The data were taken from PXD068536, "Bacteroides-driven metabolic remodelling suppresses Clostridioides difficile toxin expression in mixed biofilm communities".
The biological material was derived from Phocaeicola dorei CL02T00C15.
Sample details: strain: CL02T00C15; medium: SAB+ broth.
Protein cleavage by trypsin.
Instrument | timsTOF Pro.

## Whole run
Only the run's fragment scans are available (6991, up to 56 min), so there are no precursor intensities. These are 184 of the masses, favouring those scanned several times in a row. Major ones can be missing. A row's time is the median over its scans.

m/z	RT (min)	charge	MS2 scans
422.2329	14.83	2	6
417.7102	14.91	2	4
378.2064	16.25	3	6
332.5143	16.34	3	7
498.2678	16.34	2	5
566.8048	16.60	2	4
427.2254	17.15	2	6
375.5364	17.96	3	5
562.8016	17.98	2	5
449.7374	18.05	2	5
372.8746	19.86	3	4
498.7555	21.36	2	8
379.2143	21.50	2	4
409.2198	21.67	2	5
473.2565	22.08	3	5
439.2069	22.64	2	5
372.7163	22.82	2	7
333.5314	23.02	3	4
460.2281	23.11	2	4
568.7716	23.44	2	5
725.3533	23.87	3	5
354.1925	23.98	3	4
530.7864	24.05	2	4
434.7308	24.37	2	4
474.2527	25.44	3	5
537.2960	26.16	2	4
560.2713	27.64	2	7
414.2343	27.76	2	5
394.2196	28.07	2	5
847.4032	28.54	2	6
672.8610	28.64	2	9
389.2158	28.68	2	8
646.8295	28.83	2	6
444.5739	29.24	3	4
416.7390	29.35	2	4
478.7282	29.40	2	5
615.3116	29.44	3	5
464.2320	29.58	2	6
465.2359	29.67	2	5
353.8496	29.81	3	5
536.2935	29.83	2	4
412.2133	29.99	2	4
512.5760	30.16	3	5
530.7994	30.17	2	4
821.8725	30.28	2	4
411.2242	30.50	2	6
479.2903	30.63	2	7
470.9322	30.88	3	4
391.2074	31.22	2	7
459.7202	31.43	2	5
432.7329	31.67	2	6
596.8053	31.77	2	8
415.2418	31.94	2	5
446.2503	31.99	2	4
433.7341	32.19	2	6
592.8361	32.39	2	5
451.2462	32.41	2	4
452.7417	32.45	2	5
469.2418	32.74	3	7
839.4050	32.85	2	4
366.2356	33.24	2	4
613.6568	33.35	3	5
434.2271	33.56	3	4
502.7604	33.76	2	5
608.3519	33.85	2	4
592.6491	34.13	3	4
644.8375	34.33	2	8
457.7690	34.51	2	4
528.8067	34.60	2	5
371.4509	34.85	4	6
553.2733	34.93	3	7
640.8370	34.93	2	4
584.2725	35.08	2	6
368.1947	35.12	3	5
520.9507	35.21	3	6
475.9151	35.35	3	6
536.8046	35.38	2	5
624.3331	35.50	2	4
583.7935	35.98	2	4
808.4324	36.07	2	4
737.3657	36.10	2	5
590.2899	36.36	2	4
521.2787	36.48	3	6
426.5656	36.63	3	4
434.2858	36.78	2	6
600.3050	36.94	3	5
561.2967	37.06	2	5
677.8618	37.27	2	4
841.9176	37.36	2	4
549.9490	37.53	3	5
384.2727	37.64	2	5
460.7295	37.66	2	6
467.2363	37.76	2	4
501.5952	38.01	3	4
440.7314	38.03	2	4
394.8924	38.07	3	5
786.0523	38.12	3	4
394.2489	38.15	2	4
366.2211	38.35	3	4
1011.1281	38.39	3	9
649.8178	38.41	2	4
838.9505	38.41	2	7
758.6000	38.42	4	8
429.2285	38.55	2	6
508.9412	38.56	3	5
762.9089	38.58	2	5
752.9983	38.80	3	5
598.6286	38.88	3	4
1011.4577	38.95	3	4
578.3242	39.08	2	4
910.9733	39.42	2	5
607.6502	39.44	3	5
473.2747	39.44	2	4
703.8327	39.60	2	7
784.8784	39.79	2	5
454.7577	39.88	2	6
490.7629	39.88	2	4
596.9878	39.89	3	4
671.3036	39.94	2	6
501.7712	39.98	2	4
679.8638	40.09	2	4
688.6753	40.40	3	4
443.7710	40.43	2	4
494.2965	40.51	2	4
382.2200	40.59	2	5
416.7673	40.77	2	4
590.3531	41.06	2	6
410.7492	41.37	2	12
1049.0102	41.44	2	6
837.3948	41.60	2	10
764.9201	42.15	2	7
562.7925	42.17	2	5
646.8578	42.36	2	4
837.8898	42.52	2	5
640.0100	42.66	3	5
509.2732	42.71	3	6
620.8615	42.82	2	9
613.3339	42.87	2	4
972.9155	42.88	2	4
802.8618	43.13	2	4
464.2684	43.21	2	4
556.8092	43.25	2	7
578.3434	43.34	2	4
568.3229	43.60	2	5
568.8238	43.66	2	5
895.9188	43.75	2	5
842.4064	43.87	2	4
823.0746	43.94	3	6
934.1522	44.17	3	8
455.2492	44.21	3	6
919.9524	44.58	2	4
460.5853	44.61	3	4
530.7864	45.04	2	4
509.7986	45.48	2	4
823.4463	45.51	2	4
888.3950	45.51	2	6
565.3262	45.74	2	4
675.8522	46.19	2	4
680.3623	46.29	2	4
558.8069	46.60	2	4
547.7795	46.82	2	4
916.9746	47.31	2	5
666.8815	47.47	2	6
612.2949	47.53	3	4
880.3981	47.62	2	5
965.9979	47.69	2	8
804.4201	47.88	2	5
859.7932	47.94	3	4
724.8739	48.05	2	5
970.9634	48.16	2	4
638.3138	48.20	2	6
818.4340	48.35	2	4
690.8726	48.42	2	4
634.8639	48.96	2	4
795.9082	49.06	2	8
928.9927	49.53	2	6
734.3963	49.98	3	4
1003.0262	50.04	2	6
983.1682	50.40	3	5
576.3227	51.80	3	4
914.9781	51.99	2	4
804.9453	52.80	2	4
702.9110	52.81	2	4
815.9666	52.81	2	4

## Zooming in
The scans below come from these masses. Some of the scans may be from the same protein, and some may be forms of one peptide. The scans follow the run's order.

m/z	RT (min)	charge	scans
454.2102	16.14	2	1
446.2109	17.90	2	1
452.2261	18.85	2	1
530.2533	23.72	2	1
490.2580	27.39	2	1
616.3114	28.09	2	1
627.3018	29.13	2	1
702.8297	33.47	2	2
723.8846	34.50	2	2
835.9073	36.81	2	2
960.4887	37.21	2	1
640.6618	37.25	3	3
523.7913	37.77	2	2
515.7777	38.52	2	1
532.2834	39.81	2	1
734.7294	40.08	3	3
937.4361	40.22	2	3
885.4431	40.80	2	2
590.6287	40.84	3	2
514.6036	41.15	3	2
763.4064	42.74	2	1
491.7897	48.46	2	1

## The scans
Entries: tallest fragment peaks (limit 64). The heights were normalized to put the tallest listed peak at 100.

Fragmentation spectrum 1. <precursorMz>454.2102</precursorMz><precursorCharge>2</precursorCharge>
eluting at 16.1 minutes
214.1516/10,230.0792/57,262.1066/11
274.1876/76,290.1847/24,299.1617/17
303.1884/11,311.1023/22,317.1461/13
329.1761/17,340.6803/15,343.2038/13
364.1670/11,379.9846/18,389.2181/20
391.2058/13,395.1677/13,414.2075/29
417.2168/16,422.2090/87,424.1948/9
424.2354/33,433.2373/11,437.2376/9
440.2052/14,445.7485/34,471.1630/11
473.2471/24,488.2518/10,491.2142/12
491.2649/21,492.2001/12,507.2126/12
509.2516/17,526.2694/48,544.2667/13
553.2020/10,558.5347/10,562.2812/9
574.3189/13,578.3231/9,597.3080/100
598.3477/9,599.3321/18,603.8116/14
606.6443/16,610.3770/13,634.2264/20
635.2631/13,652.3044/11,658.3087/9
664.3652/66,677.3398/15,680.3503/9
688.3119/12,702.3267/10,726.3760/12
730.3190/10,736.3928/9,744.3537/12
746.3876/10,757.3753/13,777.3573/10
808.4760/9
Peak annotations: 274.19 y2, 299.16 y5^2, 311.10 b2, 364.17 y6-NH3^2, 389.22 y3, 422.21 parent-CH4SO^2, 471.16 M(+15.99)AHD internal, 509.25 y4-NH3, 526.27 y4, 597.31 y5, 634.23 b5, 680.35 y6-CH4SO, 744.35 y6
ID: YM(+15.99)AHDVR, 0.99

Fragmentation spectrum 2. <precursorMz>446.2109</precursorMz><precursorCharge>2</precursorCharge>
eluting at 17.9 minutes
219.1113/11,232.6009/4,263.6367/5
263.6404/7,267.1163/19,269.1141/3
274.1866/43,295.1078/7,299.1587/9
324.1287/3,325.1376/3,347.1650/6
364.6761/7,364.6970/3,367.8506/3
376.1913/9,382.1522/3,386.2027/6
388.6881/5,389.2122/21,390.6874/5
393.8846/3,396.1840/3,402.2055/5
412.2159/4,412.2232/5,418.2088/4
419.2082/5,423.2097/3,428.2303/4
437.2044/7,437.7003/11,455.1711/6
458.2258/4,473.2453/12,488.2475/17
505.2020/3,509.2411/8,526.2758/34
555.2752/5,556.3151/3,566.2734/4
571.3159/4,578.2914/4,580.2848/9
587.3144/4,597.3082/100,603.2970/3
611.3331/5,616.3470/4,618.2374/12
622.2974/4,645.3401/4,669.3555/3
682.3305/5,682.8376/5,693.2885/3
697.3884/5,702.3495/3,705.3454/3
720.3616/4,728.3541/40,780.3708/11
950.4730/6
Relative to scan 1, this peptide measures about 16.00 Da lighter. The peaks in common include scan 1's y2, y3, y4, y5 and y5^2. Shifted by that mass: that scan's b2 to 295.11, b5 to 618.24, y6 to 728.35.
Peak annotations: 263.64 y4^2, 267.12 a2, 274.19 y2, 295.11 b2, 299.16 y5^2, 324.13 AHD internal, 364.68 y6^2, 389.21 y3, 437.20 parent-H2O^2, 437.70 parent-NH3^2, 455.17 MAHD internal, 509.24 y4-NH3, 526.28 y4, 580.28 y5-NH3, 597.31 y5, 618.24 b5, 728.35 y6
ID: YMAHDVR, 0.99

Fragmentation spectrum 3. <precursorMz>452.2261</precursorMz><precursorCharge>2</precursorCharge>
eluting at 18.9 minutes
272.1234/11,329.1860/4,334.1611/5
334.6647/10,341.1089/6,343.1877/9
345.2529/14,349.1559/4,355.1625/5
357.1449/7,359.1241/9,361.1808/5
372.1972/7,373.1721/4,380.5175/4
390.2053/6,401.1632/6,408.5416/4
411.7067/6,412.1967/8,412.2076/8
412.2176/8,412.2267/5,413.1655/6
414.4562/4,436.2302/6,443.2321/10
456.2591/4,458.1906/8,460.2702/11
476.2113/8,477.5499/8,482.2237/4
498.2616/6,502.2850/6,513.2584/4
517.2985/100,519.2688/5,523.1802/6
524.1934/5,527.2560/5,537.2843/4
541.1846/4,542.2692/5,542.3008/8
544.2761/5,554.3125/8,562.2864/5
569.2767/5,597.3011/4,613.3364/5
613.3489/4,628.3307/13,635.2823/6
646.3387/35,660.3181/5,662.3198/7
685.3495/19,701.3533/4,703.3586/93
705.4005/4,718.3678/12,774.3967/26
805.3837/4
Peak annotations: 272.12 GDV internal, 345.25 y3, 401.16 EGDV internal, 460.27 y4, 517.30 y5, 541.18 b6-H2O, 628.33 y6-H2O, 646.34 y6, 685.35 y7-H2O, 703.36 y7, 774.40 y8
ID: EAGEGDVVK, 0.99

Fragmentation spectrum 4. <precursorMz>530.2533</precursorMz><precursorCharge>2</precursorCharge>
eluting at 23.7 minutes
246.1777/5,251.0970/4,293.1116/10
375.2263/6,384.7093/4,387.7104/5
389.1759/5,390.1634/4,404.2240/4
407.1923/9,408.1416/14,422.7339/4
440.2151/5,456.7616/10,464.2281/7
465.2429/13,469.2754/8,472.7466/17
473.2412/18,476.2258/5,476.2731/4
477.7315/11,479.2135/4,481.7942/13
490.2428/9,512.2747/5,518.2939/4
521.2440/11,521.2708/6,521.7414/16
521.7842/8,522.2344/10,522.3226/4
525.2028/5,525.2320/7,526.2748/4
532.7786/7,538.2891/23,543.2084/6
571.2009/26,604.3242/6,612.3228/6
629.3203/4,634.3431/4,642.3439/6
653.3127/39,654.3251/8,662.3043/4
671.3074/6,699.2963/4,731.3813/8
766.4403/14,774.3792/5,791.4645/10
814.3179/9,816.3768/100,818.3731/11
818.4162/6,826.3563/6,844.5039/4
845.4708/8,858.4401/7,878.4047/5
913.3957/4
Peak annotations: 246.18 y2, 293.11 YE internal, 375.23 y3, 389.18 b3-H2O, 390.16 b3-NH3, 407.19 b3, 408.14 DYE internal, 464.23 y7-NH3^2, 472.75 y7^2, 521.24 parent-H2O^2, 521.27 y4-NH3, 521.74 parent-NH3^2, 538.29 y4, 571.20 YDYE internal, 653.31 y5, 814.32 b6, 816.38 y6, 913.40 b7
ID: DKYDYEVK, 0.99

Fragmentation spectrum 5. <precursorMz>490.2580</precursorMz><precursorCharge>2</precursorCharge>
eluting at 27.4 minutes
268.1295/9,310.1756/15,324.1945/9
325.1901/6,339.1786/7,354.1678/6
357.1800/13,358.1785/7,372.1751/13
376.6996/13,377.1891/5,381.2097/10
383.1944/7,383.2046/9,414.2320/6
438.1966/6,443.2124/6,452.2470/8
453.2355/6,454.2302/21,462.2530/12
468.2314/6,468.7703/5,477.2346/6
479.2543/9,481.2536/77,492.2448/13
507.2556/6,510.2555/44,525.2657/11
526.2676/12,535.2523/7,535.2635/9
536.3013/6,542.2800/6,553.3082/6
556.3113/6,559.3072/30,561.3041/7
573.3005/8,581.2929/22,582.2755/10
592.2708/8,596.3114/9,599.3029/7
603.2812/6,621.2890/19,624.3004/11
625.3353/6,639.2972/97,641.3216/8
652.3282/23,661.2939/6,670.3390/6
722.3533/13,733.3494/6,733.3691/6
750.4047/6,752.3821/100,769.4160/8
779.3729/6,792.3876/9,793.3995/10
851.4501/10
Peak annotations: 310.18 y2, 324.19 b3-NH3, 354.17 LEE-H2O internal, 372.18 LEE internal, 381.21 y3, 443.21 LEEA internal, 452.25 b4-H2O, 453.24 b4-NH3, 481.25 parent-H2O^2, 492.24 y4-H2O, 510.26 y4, 581.29 b5-H2O, 582.28 b5-NH3, 599.30 b5, 621.29 y5-H2O, 639.30 y5, 652.33 b6-H2O, 670.34 b6, 752.38 y6, 851.45 y7
ID: QVLEEAYK, 0.99

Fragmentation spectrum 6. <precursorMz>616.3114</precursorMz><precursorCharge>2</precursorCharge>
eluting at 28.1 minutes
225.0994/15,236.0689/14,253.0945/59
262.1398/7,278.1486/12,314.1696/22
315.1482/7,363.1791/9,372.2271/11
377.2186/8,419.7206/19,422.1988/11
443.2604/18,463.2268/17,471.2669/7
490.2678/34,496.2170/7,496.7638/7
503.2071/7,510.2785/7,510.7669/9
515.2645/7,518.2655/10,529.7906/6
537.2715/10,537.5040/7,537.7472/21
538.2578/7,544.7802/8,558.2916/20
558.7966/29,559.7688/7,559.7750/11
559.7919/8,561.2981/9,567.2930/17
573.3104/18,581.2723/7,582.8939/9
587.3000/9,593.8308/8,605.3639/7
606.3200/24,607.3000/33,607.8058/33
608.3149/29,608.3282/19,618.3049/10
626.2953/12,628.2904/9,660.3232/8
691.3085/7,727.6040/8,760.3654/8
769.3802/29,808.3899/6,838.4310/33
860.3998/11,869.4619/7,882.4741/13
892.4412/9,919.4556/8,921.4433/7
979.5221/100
Peak annotations: 225.10 a2, 253.09 b2, 372.23 y4, 443.26 y5, 463.23 b4, 490.27 y9^2, 537.27 PIYY internal, 558.80 y10^2, 606.32 y6, 607.30 parent-H2O^2, 607.81 parent-NH3^2, 626.30 b5, 769.38 y7, 860.40 b7, 882.47 y8, 979.52 y9
ID: DHPIYYAGPAK, 0.99

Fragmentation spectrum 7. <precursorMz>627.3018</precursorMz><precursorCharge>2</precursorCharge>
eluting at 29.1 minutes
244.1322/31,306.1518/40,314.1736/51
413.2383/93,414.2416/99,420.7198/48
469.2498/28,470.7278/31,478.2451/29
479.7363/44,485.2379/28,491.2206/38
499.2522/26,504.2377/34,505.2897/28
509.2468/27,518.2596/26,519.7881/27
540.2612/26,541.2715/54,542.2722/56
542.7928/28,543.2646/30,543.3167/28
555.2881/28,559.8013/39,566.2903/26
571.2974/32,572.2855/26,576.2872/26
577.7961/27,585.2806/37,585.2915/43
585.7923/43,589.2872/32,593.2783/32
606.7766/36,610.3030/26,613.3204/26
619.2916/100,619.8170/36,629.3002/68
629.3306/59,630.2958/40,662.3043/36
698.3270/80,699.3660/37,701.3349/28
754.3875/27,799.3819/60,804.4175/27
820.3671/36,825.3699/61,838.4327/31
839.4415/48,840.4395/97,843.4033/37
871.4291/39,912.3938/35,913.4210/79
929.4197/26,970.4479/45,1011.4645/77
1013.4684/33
Peak annotations: 542.27 b5-H2O, 593.28 y5, 825.37 y7, 912.39 y8, 1011.46 y9
ID: IEVSMTSEETK, 0.90

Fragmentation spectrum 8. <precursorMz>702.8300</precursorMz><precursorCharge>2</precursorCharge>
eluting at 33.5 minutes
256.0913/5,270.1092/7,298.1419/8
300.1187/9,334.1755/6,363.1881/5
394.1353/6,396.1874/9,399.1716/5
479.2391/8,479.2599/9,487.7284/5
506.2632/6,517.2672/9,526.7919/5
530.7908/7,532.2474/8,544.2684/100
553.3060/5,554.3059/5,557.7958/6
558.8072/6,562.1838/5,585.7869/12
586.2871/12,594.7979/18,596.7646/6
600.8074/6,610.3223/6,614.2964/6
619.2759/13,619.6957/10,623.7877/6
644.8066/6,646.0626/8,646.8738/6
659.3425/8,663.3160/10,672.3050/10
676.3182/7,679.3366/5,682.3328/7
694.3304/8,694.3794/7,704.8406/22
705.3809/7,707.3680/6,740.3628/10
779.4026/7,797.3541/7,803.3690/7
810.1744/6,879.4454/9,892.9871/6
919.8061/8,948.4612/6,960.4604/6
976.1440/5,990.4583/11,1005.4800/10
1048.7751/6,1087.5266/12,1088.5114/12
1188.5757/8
Peak annotations: -
ID: not identified

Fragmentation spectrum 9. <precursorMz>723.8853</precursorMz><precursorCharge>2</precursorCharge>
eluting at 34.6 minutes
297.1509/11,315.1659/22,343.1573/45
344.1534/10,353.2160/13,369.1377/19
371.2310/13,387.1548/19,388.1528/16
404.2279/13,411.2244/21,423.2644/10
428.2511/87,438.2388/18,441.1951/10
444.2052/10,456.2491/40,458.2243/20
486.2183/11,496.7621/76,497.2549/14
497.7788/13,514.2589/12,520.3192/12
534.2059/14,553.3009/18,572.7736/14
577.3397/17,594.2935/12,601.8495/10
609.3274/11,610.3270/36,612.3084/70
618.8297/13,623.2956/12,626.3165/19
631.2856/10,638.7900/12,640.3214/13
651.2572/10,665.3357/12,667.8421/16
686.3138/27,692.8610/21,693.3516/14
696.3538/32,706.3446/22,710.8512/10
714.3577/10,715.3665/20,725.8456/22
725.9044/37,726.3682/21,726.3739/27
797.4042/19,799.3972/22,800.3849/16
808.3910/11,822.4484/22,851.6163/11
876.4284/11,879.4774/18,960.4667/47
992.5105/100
Peak annotations: 423.26 y3, 594.29 b10^2, 686.31 b6, 715.37 parent-NH3^2, 799.40 b7
ID: LDRGEDLPQYIK, 0.90
Probably mixed in: EGEAVYTSIGYEK, 2+, precursor 723.34. Ions: 486.22 b5, 609.33 y5, 696.35 y6, 797.40 y7, 960.47 y8

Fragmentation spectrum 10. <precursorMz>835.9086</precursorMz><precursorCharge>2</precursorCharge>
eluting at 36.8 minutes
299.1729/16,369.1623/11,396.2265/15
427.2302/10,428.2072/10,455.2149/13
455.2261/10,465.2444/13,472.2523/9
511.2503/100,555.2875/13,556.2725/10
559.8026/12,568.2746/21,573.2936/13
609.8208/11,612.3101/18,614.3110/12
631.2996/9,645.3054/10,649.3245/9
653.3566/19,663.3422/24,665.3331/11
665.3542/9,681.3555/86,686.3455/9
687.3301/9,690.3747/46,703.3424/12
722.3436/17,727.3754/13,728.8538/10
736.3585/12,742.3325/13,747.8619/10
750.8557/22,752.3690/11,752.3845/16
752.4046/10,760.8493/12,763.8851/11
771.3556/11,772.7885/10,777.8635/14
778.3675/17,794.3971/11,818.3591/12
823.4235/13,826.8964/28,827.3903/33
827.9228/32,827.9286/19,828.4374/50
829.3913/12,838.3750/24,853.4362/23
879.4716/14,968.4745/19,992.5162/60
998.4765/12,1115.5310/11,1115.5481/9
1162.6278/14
Peak annotations: 299.17 b3, 427.23 b5, 556.27 b6, 690.37 y7, 703.34 b7, 742.33 y14-NH3^2, 750.86 y14^2, 818.36 b8, 826.90 parent-H2O^2, 827.39 parent-NH3^2, 853.44 y8, 968.47 y9, 1115.53 y10
ID: IGQAGEFDYSGSQALK, 0.90

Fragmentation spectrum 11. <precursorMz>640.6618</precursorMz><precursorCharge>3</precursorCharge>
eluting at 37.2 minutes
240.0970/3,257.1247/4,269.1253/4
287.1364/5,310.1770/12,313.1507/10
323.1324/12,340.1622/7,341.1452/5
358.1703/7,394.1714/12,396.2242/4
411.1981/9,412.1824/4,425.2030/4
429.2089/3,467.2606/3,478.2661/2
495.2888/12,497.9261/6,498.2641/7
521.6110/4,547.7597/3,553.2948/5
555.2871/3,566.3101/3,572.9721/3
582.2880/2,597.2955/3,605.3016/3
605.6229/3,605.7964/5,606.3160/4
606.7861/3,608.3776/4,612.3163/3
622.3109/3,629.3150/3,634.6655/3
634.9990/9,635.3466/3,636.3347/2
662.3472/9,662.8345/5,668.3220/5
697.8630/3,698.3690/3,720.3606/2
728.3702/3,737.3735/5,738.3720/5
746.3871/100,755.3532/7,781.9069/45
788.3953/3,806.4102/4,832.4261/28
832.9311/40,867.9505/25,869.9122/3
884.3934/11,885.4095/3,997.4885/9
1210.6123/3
Peak annotations: 240.10 b3-NH3, 257.12 b3, 269.13 NAT-H2O internal, 287.14 NAT internal, 310.18 y2, 340.16 b4-H2O, 341.15 b4-NH3, 358.17 b4, 396.22 PAIN internal, 411.20 b5-H2O, 412.18 b5-NH3, 425.20 y3, 429.21 b5, 495.29 PAINV internal, 553.29 y4, 555.29 y15^3, 597.30 b7, 605.80 y10^2, 608.38 PAINVI internal, 634.67 parent-H2O^3, 662.35 y11^2, 668.32 y5, 697.86 y12^2, 698.37 y12^2 13C, 737.37 y13-H2O^2, 746.39 y13^2, 755.35 y6, 781.91 y14^2, 806.41 b9-H2O, 832.43 y15^2, 832.93 y15^2 13C, 867.95 y16^2, 884.39 y7, 997.49 y8, 1210.61 y10
ID: ANATAPAINVIESDKDYK, 0.99

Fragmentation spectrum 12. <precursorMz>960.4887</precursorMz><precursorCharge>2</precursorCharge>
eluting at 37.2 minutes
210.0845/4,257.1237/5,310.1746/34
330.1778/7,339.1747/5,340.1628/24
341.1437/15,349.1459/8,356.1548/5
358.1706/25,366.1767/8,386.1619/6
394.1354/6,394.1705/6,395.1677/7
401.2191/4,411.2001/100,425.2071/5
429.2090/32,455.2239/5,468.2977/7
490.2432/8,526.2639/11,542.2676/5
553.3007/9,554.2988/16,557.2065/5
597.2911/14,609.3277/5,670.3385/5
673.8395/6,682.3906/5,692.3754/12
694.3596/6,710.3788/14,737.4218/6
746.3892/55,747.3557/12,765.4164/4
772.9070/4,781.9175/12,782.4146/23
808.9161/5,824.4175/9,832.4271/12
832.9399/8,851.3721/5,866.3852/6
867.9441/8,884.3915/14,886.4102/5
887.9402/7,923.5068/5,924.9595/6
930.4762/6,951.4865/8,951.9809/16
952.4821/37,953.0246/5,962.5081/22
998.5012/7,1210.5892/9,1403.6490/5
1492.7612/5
The same neutral mass as scan 11, at another charge and at about the same time. Shared peaks include that scan's y3, y4, y7, y10, y13^2, y14^2, y15^2 and y16^2.
Peak annotations: 257.12 b3, 310.17 y2, 330.18 a4, 340.16 b4-H2O, 341.14 b4-NH3, 358.17 b4, 411.20 b5-H2O, 425.21 y3, 429.21 b5, 526.26 b6, 553.30 y4, 597.29 b7, 692.38 b8-H2O, 710.38 b8, 746.39 y13^2, 772.91 y14-H2O^2, 781.92 y14^2, 824.42 b9, 832.43 y15^2, 866.39 y7-H2O, 867.94 y16^2, 884.39 y7, 923.51 b10, 924.96 y17^2, 951.49 parent-H2O^2, 951.98 parent-NH3^2, 1210.59 y10
ID: ANATAPAINVIESDKDYK, 0.99

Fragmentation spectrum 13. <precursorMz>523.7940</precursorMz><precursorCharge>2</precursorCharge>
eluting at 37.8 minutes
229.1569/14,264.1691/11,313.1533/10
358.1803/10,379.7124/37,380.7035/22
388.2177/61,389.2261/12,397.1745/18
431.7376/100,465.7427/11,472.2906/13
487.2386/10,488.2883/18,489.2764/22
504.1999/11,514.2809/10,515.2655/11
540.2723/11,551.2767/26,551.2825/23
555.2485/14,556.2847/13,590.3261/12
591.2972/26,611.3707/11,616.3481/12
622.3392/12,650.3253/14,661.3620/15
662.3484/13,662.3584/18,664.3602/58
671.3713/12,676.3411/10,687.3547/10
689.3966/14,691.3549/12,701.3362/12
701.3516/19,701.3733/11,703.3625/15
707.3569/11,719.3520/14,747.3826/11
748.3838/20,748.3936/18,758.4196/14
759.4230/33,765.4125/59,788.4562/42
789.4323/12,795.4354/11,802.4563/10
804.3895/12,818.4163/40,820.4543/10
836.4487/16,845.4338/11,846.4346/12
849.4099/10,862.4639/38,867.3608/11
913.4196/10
Peak annotations: 264.17 b3-H2O, 388.22 y4, 431.74 y8^2, 551.28 y5, 664.36 y6, 748.38 y7-NH3, 765.41 y7, 795.44 b8-H2O, 845.43 y8-NH3, 862.46 y8
ID: ALPTLYPGSK, 0.90

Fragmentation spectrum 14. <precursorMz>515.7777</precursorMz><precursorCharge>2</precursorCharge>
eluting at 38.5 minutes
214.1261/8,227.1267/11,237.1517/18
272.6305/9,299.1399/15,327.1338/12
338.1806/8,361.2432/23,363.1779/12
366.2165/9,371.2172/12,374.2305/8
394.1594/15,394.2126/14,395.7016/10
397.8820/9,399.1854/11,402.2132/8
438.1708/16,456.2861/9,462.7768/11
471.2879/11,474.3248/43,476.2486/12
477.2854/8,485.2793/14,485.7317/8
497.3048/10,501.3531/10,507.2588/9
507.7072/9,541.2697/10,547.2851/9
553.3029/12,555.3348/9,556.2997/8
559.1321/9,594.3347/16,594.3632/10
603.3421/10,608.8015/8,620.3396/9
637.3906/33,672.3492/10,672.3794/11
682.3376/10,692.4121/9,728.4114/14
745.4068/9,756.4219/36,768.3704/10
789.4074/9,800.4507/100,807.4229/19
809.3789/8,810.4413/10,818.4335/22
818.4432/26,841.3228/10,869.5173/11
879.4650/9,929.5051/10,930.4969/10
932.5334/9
Peak annotations: 361.24 y3, 394.16 b3, 474.32 y4, 507.26 parent-NH3^2, 553.30 YYLL internal, 637.39 y5, 800.45 y6, 929.51 y7
ID: TEYYLLTK, 0.99

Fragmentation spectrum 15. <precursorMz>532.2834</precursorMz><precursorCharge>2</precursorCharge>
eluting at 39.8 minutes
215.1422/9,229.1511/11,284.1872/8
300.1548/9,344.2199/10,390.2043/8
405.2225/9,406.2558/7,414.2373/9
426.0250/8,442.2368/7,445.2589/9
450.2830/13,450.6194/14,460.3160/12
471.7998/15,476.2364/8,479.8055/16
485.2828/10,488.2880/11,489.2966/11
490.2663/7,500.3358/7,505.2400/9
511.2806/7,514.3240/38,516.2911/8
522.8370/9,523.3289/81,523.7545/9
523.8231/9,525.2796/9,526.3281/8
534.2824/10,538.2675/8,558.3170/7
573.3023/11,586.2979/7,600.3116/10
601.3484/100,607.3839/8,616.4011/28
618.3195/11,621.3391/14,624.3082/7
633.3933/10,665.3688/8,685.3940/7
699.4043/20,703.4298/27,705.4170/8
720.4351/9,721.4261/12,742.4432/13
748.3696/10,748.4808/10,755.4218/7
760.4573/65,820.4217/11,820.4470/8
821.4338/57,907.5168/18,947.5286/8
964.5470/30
Peak annotations: 215.14 a2, 300.15 b3, 405.22 y3, 601.35 y5, 821.43 y7
ID: EIGYPVMVR, 0.95
Probably mixed in: VGFGSGVIISK, 2+, precursor 532.31. Ions: 460.32 y4, 505.24 b6, 616.40 y6, 703.43 y7, 760.46 y8, 964.55 y10

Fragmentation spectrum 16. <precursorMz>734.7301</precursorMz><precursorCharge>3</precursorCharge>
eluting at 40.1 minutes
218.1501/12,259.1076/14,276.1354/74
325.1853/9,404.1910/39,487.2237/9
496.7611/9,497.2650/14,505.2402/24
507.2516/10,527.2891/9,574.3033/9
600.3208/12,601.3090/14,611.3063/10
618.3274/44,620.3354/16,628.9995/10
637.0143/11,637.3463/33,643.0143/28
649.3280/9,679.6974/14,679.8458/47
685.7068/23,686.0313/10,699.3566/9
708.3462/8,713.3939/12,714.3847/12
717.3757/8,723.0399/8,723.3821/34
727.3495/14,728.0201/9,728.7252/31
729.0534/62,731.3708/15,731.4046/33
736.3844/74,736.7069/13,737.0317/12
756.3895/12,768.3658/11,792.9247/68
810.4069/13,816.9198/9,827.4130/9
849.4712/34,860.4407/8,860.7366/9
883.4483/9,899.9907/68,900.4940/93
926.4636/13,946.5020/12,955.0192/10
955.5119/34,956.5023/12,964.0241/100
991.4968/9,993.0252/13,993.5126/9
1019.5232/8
Peak annotations: 218.15 y2, 259.11 b2-NH3, 276.14 b2, 404.19 b3, 487.22 b4-H2O, 505.24 b4, 600.32 b5-H2O, 601.31 b5-NH3, 618.33 b5, 643.01 y17^3, 679.85 y12^2, 685.71 y18^3, 713.39 b6-H2O, 714.38 b6-NH3, 728.73 parent-H2O^3, 729.05 parent-NH3^3, 731.40 b6, 736.38 y13^2, 792.92 y14^2, 849.47 y15^2, 899.99 y16^2, 900.49 y16^2 13C, 955.02 y17-H2O^2, 955.51 y17-NH3^2, 964.02 y17^2, 993.03 b17^2, 1019.52 b18-H2O^2
ID: FQQTLILPDDVDKDKIDAK, 0.90

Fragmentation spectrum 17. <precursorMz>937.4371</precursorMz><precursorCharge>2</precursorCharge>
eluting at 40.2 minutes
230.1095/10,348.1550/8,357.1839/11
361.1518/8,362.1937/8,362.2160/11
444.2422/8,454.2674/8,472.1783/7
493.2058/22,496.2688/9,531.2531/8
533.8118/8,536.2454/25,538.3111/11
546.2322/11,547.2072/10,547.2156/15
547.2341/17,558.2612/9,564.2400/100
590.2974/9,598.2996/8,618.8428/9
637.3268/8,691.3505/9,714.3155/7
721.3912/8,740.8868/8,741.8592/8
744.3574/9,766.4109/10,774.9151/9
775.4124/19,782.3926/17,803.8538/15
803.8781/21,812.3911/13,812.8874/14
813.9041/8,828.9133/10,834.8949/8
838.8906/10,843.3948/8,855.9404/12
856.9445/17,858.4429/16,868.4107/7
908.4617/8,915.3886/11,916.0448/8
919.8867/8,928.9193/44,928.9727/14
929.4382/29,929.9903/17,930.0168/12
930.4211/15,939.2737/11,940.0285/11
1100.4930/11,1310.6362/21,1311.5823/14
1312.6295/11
Peak annotations: 361.15 b3-H2O, 444.24 y4-NH3, 493.21 b4, 536.25 a5, 546.23 b5-H2O, 547.22 b5-NH3, 564.24 b5, 691.35 y12^2, 803.88 y14-NH3^2, 812.39 y14^2, 812.89 y14^2 13C, 868.41 y7, 928.92 parent-NH3^2, 1100.49 y9, 1310.64 y11
ID: YSQNAPLTMYDEVNTK, 0.90

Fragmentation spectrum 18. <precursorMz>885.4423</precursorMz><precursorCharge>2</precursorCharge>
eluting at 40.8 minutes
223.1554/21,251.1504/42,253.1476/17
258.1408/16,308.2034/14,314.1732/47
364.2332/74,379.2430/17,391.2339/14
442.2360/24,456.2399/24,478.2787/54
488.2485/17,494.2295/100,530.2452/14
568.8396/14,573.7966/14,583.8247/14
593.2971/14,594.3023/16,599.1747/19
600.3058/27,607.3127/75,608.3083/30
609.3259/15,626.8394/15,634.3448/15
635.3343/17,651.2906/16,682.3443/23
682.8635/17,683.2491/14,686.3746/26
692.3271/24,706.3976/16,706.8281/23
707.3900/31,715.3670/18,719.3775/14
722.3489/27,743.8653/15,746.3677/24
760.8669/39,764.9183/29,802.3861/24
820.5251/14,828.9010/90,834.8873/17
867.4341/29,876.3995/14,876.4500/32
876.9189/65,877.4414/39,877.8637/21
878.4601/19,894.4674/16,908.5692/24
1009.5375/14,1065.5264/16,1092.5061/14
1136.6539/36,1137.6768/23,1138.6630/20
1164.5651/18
Peak annotations: 223.16 a2, 251.15 b2, 364.23 b3, 478.28 b4, 494.23 y4, 682.34 b12^2, 722.35 b6, 828.90 y14^2
ID: IHINEDNDLVISMEK, 0.99

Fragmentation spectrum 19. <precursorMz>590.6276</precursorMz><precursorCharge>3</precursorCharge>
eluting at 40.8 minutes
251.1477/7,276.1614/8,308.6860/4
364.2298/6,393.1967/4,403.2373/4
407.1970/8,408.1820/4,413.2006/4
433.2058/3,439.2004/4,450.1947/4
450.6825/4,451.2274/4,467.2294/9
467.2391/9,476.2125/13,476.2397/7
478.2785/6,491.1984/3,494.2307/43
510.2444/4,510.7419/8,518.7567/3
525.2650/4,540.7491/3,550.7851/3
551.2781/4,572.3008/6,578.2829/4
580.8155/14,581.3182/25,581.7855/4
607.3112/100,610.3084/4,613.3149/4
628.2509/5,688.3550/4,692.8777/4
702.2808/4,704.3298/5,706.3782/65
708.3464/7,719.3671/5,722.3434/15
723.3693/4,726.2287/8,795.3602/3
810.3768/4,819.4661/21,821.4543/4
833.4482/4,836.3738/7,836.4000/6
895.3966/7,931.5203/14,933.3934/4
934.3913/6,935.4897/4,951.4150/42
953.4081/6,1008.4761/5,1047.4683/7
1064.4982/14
Same neutral mass as scan 18, at another charge and at about the same time. Shared peaks include that scan's b2, b3, b4, b6 and y4.
Peak annotations: 251.15 b2, 364.23 b3, 407.20 y3, 476.21 b8^2, 478.28 b4, 494.23 y4, 607.31 b5, 704.33 b6-H2O, 706.38 y6, 722.34 b6, 819.47 y7, 836.40 b7, 933.39 b8-H2O, 934.39 b8-NH3, 951.42 b8, 1047.47 b9-NH3, 1064.50 b9
ID: IHINEDNDLVISMEK, 0.99

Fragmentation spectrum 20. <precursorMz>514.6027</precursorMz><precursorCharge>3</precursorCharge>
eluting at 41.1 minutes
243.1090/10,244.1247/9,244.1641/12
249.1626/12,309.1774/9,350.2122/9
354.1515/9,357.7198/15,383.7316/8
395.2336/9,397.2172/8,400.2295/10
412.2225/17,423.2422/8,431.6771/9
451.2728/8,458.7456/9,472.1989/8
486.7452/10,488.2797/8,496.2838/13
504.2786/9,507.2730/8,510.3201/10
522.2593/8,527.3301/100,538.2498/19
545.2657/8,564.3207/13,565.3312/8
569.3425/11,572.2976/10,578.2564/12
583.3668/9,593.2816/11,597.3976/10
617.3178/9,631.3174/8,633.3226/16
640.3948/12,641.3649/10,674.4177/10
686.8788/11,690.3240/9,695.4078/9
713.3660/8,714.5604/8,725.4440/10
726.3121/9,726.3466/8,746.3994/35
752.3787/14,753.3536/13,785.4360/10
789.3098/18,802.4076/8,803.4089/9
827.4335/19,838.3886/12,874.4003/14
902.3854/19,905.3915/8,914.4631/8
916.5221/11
Peak annotations: 527.33 y5, 789.31 b7, 838.39 b8-CH4SO, 874.40 a8, 902.39 b8
ID: M(+15.99)DDKPGELIPAALR, 0.50 or MDDKP(+15.99)GELIPAALR, 0.05
Too few site-determining ions to place the modification firmly.

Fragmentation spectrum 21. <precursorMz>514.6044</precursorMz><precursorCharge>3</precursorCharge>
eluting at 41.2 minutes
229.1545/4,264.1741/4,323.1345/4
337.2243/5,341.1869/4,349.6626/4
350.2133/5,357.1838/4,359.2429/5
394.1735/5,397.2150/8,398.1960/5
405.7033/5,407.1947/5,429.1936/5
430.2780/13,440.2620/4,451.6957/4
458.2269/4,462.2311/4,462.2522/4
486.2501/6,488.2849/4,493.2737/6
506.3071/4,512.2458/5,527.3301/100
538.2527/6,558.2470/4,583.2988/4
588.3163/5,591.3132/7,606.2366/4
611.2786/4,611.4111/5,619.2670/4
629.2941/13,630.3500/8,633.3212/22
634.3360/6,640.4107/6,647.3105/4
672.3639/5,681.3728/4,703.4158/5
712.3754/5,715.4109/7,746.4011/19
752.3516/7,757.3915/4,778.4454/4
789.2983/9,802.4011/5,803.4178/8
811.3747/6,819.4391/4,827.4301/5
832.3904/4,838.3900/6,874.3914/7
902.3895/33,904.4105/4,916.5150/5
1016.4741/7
Peak annotations: 359.24 y3, 430.28 y4, 451.70 b8^2, 493.27 parent-CH4SO^3, 527.33 y5, 640.41 y6, 789.30 b7, 838.39 b8-CH4SO, 874.39 a8, 902.39 b8
ID: M(+15.99)DDKPGELIPAALR, 0.85 or MDDKP(+15.99)GELIPAALR, 0.05
Too few site-determining ions to place the modification firmly.

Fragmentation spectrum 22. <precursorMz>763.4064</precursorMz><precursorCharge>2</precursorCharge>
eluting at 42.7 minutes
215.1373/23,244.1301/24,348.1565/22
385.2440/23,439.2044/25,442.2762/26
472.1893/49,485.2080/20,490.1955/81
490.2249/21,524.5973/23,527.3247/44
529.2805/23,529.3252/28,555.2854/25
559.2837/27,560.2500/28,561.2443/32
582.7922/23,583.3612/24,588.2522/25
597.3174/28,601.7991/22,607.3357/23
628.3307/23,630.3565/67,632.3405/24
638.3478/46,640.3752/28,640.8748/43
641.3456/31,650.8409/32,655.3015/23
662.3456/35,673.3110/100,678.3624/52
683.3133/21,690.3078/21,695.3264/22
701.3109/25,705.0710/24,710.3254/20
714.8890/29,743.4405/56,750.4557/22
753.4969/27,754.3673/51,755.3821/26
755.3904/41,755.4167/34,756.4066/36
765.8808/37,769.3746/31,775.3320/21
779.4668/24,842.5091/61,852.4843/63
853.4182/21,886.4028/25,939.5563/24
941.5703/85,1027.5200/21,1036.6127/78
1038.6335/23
Peak annotations: 472.19 b4-H2O, 490.20 b4, 527.32 y5, 640.38 y12^2, 640.87 y12^2 13C, 753.50 y7, 886.40 b8, 939.56 y9, 1036.61 y10
ID: MDDKPGELIPAALR, 0.90

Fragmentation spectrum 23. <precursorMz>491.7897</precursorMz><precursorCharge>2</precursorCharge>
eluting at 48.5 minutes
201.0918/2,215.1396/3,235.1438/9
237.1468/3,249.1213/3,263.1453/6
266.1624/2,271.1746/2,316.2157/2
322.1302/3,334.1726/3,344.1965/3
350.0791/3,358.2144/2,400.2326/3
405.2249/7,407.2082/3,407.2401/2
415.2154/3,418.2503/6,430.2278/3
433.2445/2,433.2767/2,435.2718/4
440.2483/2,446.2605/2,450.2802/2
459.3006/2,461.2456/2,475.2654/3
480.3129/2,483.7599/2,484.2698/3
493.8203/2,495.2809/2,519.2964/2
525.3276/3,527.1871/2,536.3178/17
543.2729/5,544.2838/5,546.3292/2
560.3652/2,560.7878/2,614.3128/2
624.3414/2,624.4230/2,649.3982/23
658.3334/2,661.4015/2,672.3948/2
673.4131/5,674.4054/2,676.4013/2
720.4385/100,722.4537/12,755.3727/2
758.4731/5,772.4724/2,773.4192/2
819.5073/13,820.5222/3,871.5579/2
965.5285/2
Peak annotations: 215.14 LT internal, 235.14 a2, 249.12 TF internal, 271.17 y2-NH3, 334.17 b3, 433.24 ALTF internal, 435.27 y3, 519.30 y4-NH3, 536.32 y4, 649.40 y5, 720.44 y6, 819.51 y7
ID: YVALTFLR, 0.99

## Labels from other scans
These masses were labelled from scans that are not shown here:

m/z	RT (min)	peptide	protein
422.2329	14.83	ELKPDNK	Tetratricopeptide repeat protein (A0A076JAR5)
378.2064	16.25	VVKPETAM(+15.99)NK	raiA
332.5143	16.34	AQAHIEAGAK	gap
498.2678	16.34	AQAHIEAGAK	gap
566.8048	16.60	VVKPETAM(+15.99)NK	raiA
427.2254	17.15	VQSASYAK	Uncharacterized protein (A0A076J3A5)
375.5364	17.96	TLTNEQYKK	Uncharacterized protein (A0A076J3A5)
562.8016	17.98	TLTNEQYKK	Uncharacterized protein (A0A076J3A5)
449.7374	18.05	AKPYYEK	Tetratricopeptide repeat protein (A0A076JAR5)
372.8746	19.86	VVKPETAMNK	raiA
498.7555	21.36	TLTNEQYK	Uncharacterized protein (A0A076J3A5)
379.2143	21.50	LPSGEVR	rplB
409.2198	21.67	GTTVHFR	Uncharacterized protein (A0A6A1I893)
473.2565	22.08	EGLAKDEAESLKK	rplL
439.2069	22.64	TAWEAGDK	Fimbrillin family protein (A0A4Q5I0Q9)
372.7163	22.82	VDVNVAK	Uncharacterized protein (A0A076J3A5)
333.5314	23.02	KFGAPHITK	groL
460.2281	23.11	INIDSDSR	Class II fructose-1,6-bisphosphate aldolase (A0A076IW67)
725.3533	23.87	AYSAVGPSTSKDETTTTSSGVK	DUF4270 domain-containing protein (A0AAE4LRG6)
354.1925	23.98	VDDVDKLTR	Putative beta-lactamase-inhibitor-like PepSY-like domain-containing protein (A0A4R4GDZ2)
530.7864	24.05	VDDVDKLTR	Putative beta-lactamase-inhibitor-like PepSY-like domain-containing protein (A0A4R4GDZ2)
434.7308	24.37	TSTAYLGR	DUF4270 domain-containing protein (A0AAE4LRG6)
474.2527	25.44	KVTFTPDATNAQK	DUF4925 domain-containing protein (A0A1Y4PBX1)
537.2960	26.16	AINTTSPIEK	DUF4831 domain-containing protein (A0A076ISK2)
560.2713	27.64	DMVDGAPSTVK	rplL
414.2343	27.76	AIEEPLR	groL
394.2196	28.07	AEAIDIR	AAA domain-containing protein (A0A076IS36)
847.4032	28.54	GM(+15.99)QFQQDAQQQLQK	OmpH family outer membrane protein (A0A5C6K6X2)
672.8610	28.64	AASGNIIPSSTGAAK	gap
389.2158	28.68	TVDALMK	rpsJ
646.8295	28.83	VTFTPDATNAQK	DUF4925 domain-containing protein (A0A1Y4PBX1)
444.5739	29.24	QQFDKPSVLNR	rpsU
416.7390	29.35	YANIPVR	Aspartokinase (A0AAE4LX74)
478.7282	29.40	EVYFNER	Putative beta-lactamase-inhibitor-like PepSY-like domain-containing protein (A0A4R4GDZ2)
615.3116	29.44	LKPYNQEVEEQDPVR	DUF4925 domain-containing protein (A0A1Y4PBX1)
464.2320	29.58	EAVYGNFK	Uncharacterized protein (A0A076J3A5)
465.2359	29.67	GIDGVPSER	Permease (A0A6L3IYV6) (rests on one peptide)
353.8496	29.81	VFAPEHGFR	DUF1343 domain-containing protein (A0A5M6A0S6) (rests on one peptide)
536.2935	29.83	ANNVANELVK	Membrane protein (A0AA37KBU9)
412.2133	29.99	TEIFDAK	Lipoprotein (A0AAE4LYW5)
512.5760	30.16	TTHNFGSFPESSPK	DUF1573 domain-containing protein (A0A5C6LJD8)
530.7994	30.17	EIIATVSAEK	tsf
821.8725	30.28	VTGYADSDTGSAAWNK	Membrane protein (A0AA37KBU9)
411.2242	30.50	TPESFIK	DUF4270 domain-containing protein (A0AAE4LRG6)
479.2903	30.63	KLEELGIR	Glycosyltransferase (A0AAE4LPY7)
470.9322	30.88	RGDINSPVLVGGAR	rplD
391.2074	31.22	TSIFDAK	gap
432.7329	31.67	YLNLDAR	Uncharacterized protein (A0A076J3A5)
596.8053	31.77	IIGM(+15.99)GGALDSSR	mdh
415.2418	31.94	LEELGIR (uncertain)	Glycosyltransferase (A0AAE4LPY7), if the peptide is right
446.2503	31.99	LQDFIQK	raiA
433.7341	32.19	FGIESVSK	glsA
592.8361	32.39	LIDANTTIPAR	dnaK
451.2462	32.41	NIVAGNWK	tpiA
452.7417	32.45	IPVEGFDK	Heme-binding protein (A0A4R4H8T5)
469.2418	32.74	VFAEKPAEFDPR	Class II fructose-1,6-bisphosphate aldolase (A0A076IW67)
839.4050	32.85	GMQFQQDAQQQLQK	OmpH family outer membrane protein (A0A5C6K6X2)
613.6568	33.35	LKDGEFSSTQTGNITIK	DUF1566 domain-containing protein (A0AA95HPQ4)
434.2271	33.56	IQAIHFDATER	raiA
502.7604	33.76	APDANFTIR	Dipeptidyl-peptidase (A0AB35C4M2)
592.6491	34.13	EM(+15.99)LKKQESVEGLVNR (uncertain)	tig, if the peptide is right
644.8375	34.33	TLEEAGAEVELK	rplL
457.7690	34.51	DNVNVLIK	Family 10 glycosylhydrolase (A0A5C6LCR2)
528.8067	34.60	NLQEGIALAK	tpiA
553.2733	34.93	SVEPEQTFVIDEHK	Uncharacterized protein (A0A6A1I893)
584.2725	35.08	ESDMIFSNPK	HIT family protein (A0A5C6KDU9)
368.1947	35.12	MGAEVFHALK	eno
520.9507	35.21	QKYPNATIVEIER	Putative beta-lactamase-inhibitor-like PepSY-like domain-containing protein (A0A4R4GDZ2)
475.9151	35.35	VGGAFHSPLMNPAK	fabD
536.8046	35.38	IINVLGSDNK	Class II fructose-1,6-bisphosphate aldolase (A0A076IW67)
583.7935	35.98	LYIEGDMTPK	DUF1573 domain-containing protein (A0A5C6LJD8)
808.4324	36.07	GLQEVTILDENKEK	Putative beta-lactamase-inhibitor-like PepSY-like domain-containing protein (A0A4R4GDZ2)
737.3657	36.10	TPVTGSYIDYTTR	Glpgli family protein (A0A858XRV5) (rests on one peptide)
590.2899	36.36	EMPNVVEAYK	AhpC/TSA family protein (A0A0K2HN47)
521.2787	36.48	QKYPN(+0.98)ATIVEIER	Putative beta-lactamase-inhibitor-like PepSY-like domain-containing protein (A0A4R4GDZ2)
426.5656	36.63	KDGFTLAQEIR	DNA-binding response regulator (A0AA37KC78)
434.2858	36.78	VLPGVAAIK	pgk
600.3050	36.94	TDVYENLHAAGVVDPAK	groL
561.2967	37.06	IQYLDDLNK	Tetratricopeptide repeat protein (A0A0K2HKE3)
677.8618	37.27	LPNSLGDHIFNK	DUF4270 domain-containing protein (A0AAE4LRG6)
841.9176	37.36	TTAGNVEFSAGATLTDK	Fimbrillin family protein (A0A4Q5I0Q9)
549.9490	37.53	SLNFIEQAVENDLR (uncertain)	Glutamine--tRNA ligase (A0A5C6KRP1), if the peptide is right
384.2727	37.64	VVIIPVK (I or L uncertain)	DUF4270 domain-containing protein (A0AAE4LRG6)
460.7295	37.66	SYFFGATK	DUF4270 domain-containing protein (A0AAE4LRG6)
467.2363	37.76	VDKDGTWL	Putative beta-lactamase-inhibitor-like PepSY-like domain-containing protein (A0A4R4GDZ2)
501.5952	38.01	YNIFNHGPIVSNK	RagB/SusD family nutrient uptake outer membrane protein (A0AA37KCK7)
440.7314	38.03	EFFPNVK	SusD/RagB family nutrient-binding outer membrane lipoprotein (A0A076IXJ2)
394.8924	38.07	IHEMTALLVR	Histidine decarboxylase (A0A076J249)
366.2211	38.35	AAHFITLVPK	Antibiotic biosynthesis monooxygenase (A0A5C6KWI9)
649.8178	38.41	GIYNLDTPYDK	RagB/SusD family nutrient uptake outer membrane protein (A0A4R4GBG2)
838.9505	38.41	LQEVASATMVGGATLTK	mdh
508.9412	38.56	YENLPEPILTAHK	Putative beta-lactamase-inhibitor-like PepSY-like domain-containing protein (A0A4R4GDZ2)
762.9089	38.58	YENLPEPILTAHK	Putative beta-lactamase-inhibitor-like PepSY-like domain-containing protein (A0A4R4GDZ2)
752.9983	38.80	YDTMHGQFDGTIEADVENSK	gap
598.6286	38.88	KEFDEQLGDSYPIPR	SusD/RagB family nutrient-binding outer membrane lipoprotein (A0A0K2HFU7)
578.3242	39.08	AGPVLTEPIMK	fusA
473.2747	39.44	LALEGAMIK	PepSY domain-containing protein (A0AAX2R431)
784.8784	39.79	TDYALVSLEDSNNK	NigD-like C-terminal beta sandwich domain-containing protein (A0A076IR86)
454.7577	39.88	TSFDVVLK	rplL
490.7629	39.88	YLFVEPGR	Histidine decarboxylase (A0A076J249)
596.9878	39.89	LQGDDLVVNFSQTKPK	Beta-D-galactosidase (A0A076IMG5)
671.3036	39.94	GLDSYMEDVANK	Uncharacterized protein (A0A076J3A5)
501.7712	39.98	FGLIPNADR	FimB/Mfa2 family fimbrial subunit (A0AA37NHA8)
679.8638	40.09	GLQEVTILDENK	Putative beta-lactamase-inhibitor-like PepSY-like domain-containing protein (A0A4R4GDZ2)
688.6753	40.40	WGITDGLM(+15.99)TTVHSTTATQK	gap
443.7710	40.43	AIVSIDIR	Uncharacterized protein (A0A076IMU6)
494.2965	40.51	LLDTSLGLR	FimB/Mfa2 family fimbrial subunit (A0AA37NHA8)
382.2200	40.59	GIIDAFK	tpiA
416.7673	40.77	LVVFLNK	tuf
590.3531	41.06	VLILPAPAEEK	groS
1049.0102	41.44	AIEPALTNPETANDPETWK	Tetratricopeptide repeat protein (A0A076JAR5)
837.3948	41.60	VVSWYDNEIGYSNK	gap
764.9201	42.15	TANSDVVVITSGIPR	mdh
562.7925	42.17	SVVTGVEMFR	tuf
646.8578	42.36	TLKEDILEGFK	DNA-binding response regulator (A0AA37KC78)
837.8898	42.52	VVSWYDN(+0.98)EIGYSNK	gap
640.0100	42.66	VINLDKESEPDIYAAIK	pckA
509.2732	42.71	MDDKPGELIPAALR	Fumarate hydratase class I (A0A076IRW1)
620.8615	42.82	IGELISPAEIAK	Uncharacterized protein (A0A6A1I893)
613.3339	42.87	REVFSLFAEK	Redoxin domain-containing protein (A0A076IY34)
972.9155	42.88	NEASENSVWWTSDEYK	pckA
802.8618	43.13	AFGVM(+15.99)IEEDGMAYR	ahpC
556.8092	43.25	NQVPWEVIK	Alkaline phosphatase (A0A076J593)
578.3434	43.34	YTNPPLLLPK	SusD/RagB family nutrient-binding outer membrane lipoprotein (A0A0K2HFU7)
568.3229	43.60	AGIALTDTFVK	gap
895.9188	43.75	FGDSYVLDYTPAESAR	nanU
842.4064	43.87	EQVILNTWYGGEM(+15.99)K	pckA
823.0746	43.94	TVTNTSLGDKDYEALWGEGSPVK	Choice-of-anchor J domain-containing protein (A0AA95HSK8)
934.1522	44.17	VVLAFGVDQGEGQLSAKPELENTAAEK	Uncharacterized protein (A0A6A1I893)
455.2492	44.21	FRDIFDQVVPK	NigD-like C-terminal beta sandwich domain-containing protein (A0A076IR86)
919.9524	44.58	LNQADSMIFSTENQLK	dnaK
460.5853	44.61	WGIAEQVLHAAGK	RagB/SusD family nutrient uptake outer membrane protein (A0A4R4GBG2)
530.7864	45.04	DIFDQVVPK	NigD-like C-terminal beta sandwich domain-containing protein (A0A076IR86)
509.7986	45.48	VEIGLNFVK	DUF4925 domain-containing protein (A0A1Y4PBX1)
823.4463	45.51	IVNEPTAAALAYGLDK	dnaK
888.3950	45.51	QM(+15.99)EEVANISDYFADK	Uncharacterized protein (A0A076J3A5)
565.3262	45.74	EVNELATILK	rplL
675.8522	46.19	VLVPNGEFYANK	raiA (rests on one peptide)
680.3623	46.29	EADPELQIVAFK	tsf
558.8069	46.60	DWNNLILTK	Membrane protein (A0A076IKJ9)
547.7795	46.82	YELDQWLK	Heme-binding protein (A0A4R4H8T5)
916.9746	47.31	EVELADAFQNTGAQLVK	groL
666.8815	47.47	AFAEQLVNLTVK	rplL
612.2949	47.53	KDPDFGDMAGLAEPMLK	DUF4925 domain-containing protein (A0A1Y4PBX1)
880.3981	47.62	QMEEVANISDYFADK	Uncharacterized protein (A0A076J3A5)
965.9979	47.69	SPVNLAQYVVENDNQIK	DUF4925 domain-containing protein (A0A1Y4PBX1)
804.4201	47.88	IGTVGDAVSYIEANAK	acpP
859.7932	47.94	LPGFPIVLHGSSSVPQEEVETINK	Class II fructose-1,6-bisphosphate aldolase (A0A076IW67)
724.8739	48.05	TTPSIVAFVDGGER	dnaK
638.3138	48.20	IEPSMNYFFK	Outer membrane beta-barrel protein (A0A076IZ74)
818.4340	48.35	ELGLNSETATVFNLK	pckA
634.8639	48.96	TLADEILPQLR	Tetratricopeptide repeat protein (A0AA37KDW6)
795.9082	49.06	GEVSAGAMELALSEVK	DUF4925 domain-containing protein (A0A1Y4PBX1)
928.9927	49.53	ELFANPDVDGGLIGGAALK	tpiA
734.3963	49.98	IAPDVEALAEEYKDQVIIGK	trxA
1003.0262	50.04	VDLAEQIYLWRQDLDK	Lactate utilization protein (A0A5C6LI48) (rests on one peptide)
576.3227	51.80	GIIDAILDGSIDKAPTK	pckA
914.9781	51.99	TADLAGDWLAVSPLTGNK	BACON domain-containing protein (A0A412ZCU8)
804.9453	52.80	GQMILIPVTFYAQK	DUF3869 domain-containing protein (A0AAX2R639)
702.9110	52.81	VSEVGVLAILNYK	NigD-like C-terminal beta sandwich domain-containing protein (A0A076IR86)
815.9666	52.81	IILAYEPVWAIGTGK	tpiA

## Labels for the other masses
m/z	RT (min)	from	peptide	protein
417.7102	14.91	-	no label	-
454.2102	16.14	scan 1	YM(+15.99)AHDVR	Fumarate hydratase class I (A0A076IRW1)
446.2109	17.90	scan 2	YMAHDVR	Fumarate hydratase class I (A0A076IRW1)
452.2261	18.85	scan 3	EAGEGDVVK	Fumarate hydratase class I (A0A076IRW1)
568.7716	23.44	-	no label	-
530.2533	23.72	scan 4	DKYDYEVK	Putative beta-lactamase-inhibitor-like PepSY-like domain-containing protein (A0AA37NWU1)
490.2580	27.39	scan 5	QVLEEAYK	Fumarate hydratase class I (A0A076IRW1)
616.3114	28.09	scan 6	DHPIYYAGPAK	Fumarate hydratase class I (A0A076IRW1)
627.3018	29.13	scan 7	IEVSMTSEETK	Insulinase family protein (A0A4R4GF70)
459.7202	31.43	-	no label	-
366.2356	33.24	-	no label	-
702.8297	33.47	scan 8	no label	-
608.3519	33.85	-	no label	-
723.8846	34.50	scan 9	LDRGEDLPQYIK	Fumarate hydratase class I (A0A076IRW1)
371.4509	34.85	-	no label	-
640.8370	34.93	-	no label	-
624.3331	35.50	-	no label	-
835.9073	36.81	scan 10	IGQAGEFDYSGSQALK	Carbamoyl-phosphate synthase (Glutamine-hydrolyzing) (A0AA37KBQ4)
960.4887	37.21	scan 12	ANATAPAINVIESDKDYK	Heat-shock protein (A0A0K2HQ24)
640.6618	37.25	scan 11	ANATAPAINVIESDKDYK	Heat-shock protein (A0A0K2HQ24)
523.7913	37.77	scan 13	ALPTLYPGSK	Insulinase family protein (A0A4R4GF70)
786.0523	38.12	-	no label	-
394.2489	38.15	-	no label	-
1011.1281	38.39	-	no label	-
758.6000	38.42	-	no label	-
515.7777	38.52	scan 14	TEYYLLTK	Fumarate hydratase class I (A0A076IRW1)
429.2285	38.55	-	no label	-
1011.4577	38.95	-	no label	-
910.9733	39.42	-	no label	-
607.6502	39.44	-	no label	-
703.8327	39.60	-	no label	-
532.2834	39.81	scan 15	EIGYPVMVR	Carbamoyl-phosphate synthase (Glutamine-hydrolyzing) (A0AA37KBQ4)
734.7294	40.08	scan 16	FQQTLILPDDVDKDKIDAK	Heat-shock protein (A0A0K2HQ24)
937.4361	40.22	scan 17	YSQNAPLTMYDEVNTK	Fumarate hydratase class I (A0A076IRW1)
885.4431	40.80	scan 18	IHINEDNDLVISMEK	Heat-shock protein (A0A0K2HQ24)
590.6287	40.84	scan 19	IHINEDNDLVISMEK	Heat-shock protein (A0A0K2HQ24)
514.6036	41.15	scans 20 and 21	M(+15.99)DDKPGELIPAALR (site uncertain)	Fumarate hydratase class I (A0A076IRW1)
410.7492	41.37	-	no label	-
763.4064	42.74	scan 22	MDDKPGELIPAALR	Fumarate hydratase class I (A0A076IRW1)
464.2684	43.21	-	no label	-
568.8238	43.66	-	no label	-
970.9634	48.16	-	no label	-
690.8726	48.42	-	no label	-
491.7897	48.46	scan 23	YVALTFLR	Fumarate hydratase class I (A0A076IRW1)
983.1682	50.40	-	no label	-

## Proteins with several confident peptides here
- Scans 1, 2, 3, 5, 6, 9, 14, 17, 21, 22 and 23: 9 peptides of Fumarate hydratase class I (CE91St7_21190, A0A076IRW1). These scans cover residues 19-26, 85-92, 146-161, 275-282, 293-299, 338-360 and 404-426 of its 547 residues. Scan 20 may belong here too.
- Scans 7 and 13: 2 peptides of Insulinase family protein (E1I98_02355, A0A4R4GF70). These scans cover residues 184-193 and 929-939 of its 939 residues.
- Scans 10 and 15: 2 peptides of Carbamoyl-phosphate synthase (Glutamine-hydrolyzing) (CE91St7_05240, A0AA37KBQ4). These scans cover residues 18-33 and 159-167 of its 1073 residues.
- Scans 11, 12, 16, 18 and 19: 3 peptides of Heat-shock protein (CE91St7_44130, A0A0K2HQ24). These scans cover residues 28-45, 60-74 and 101-119 of its 147 residues.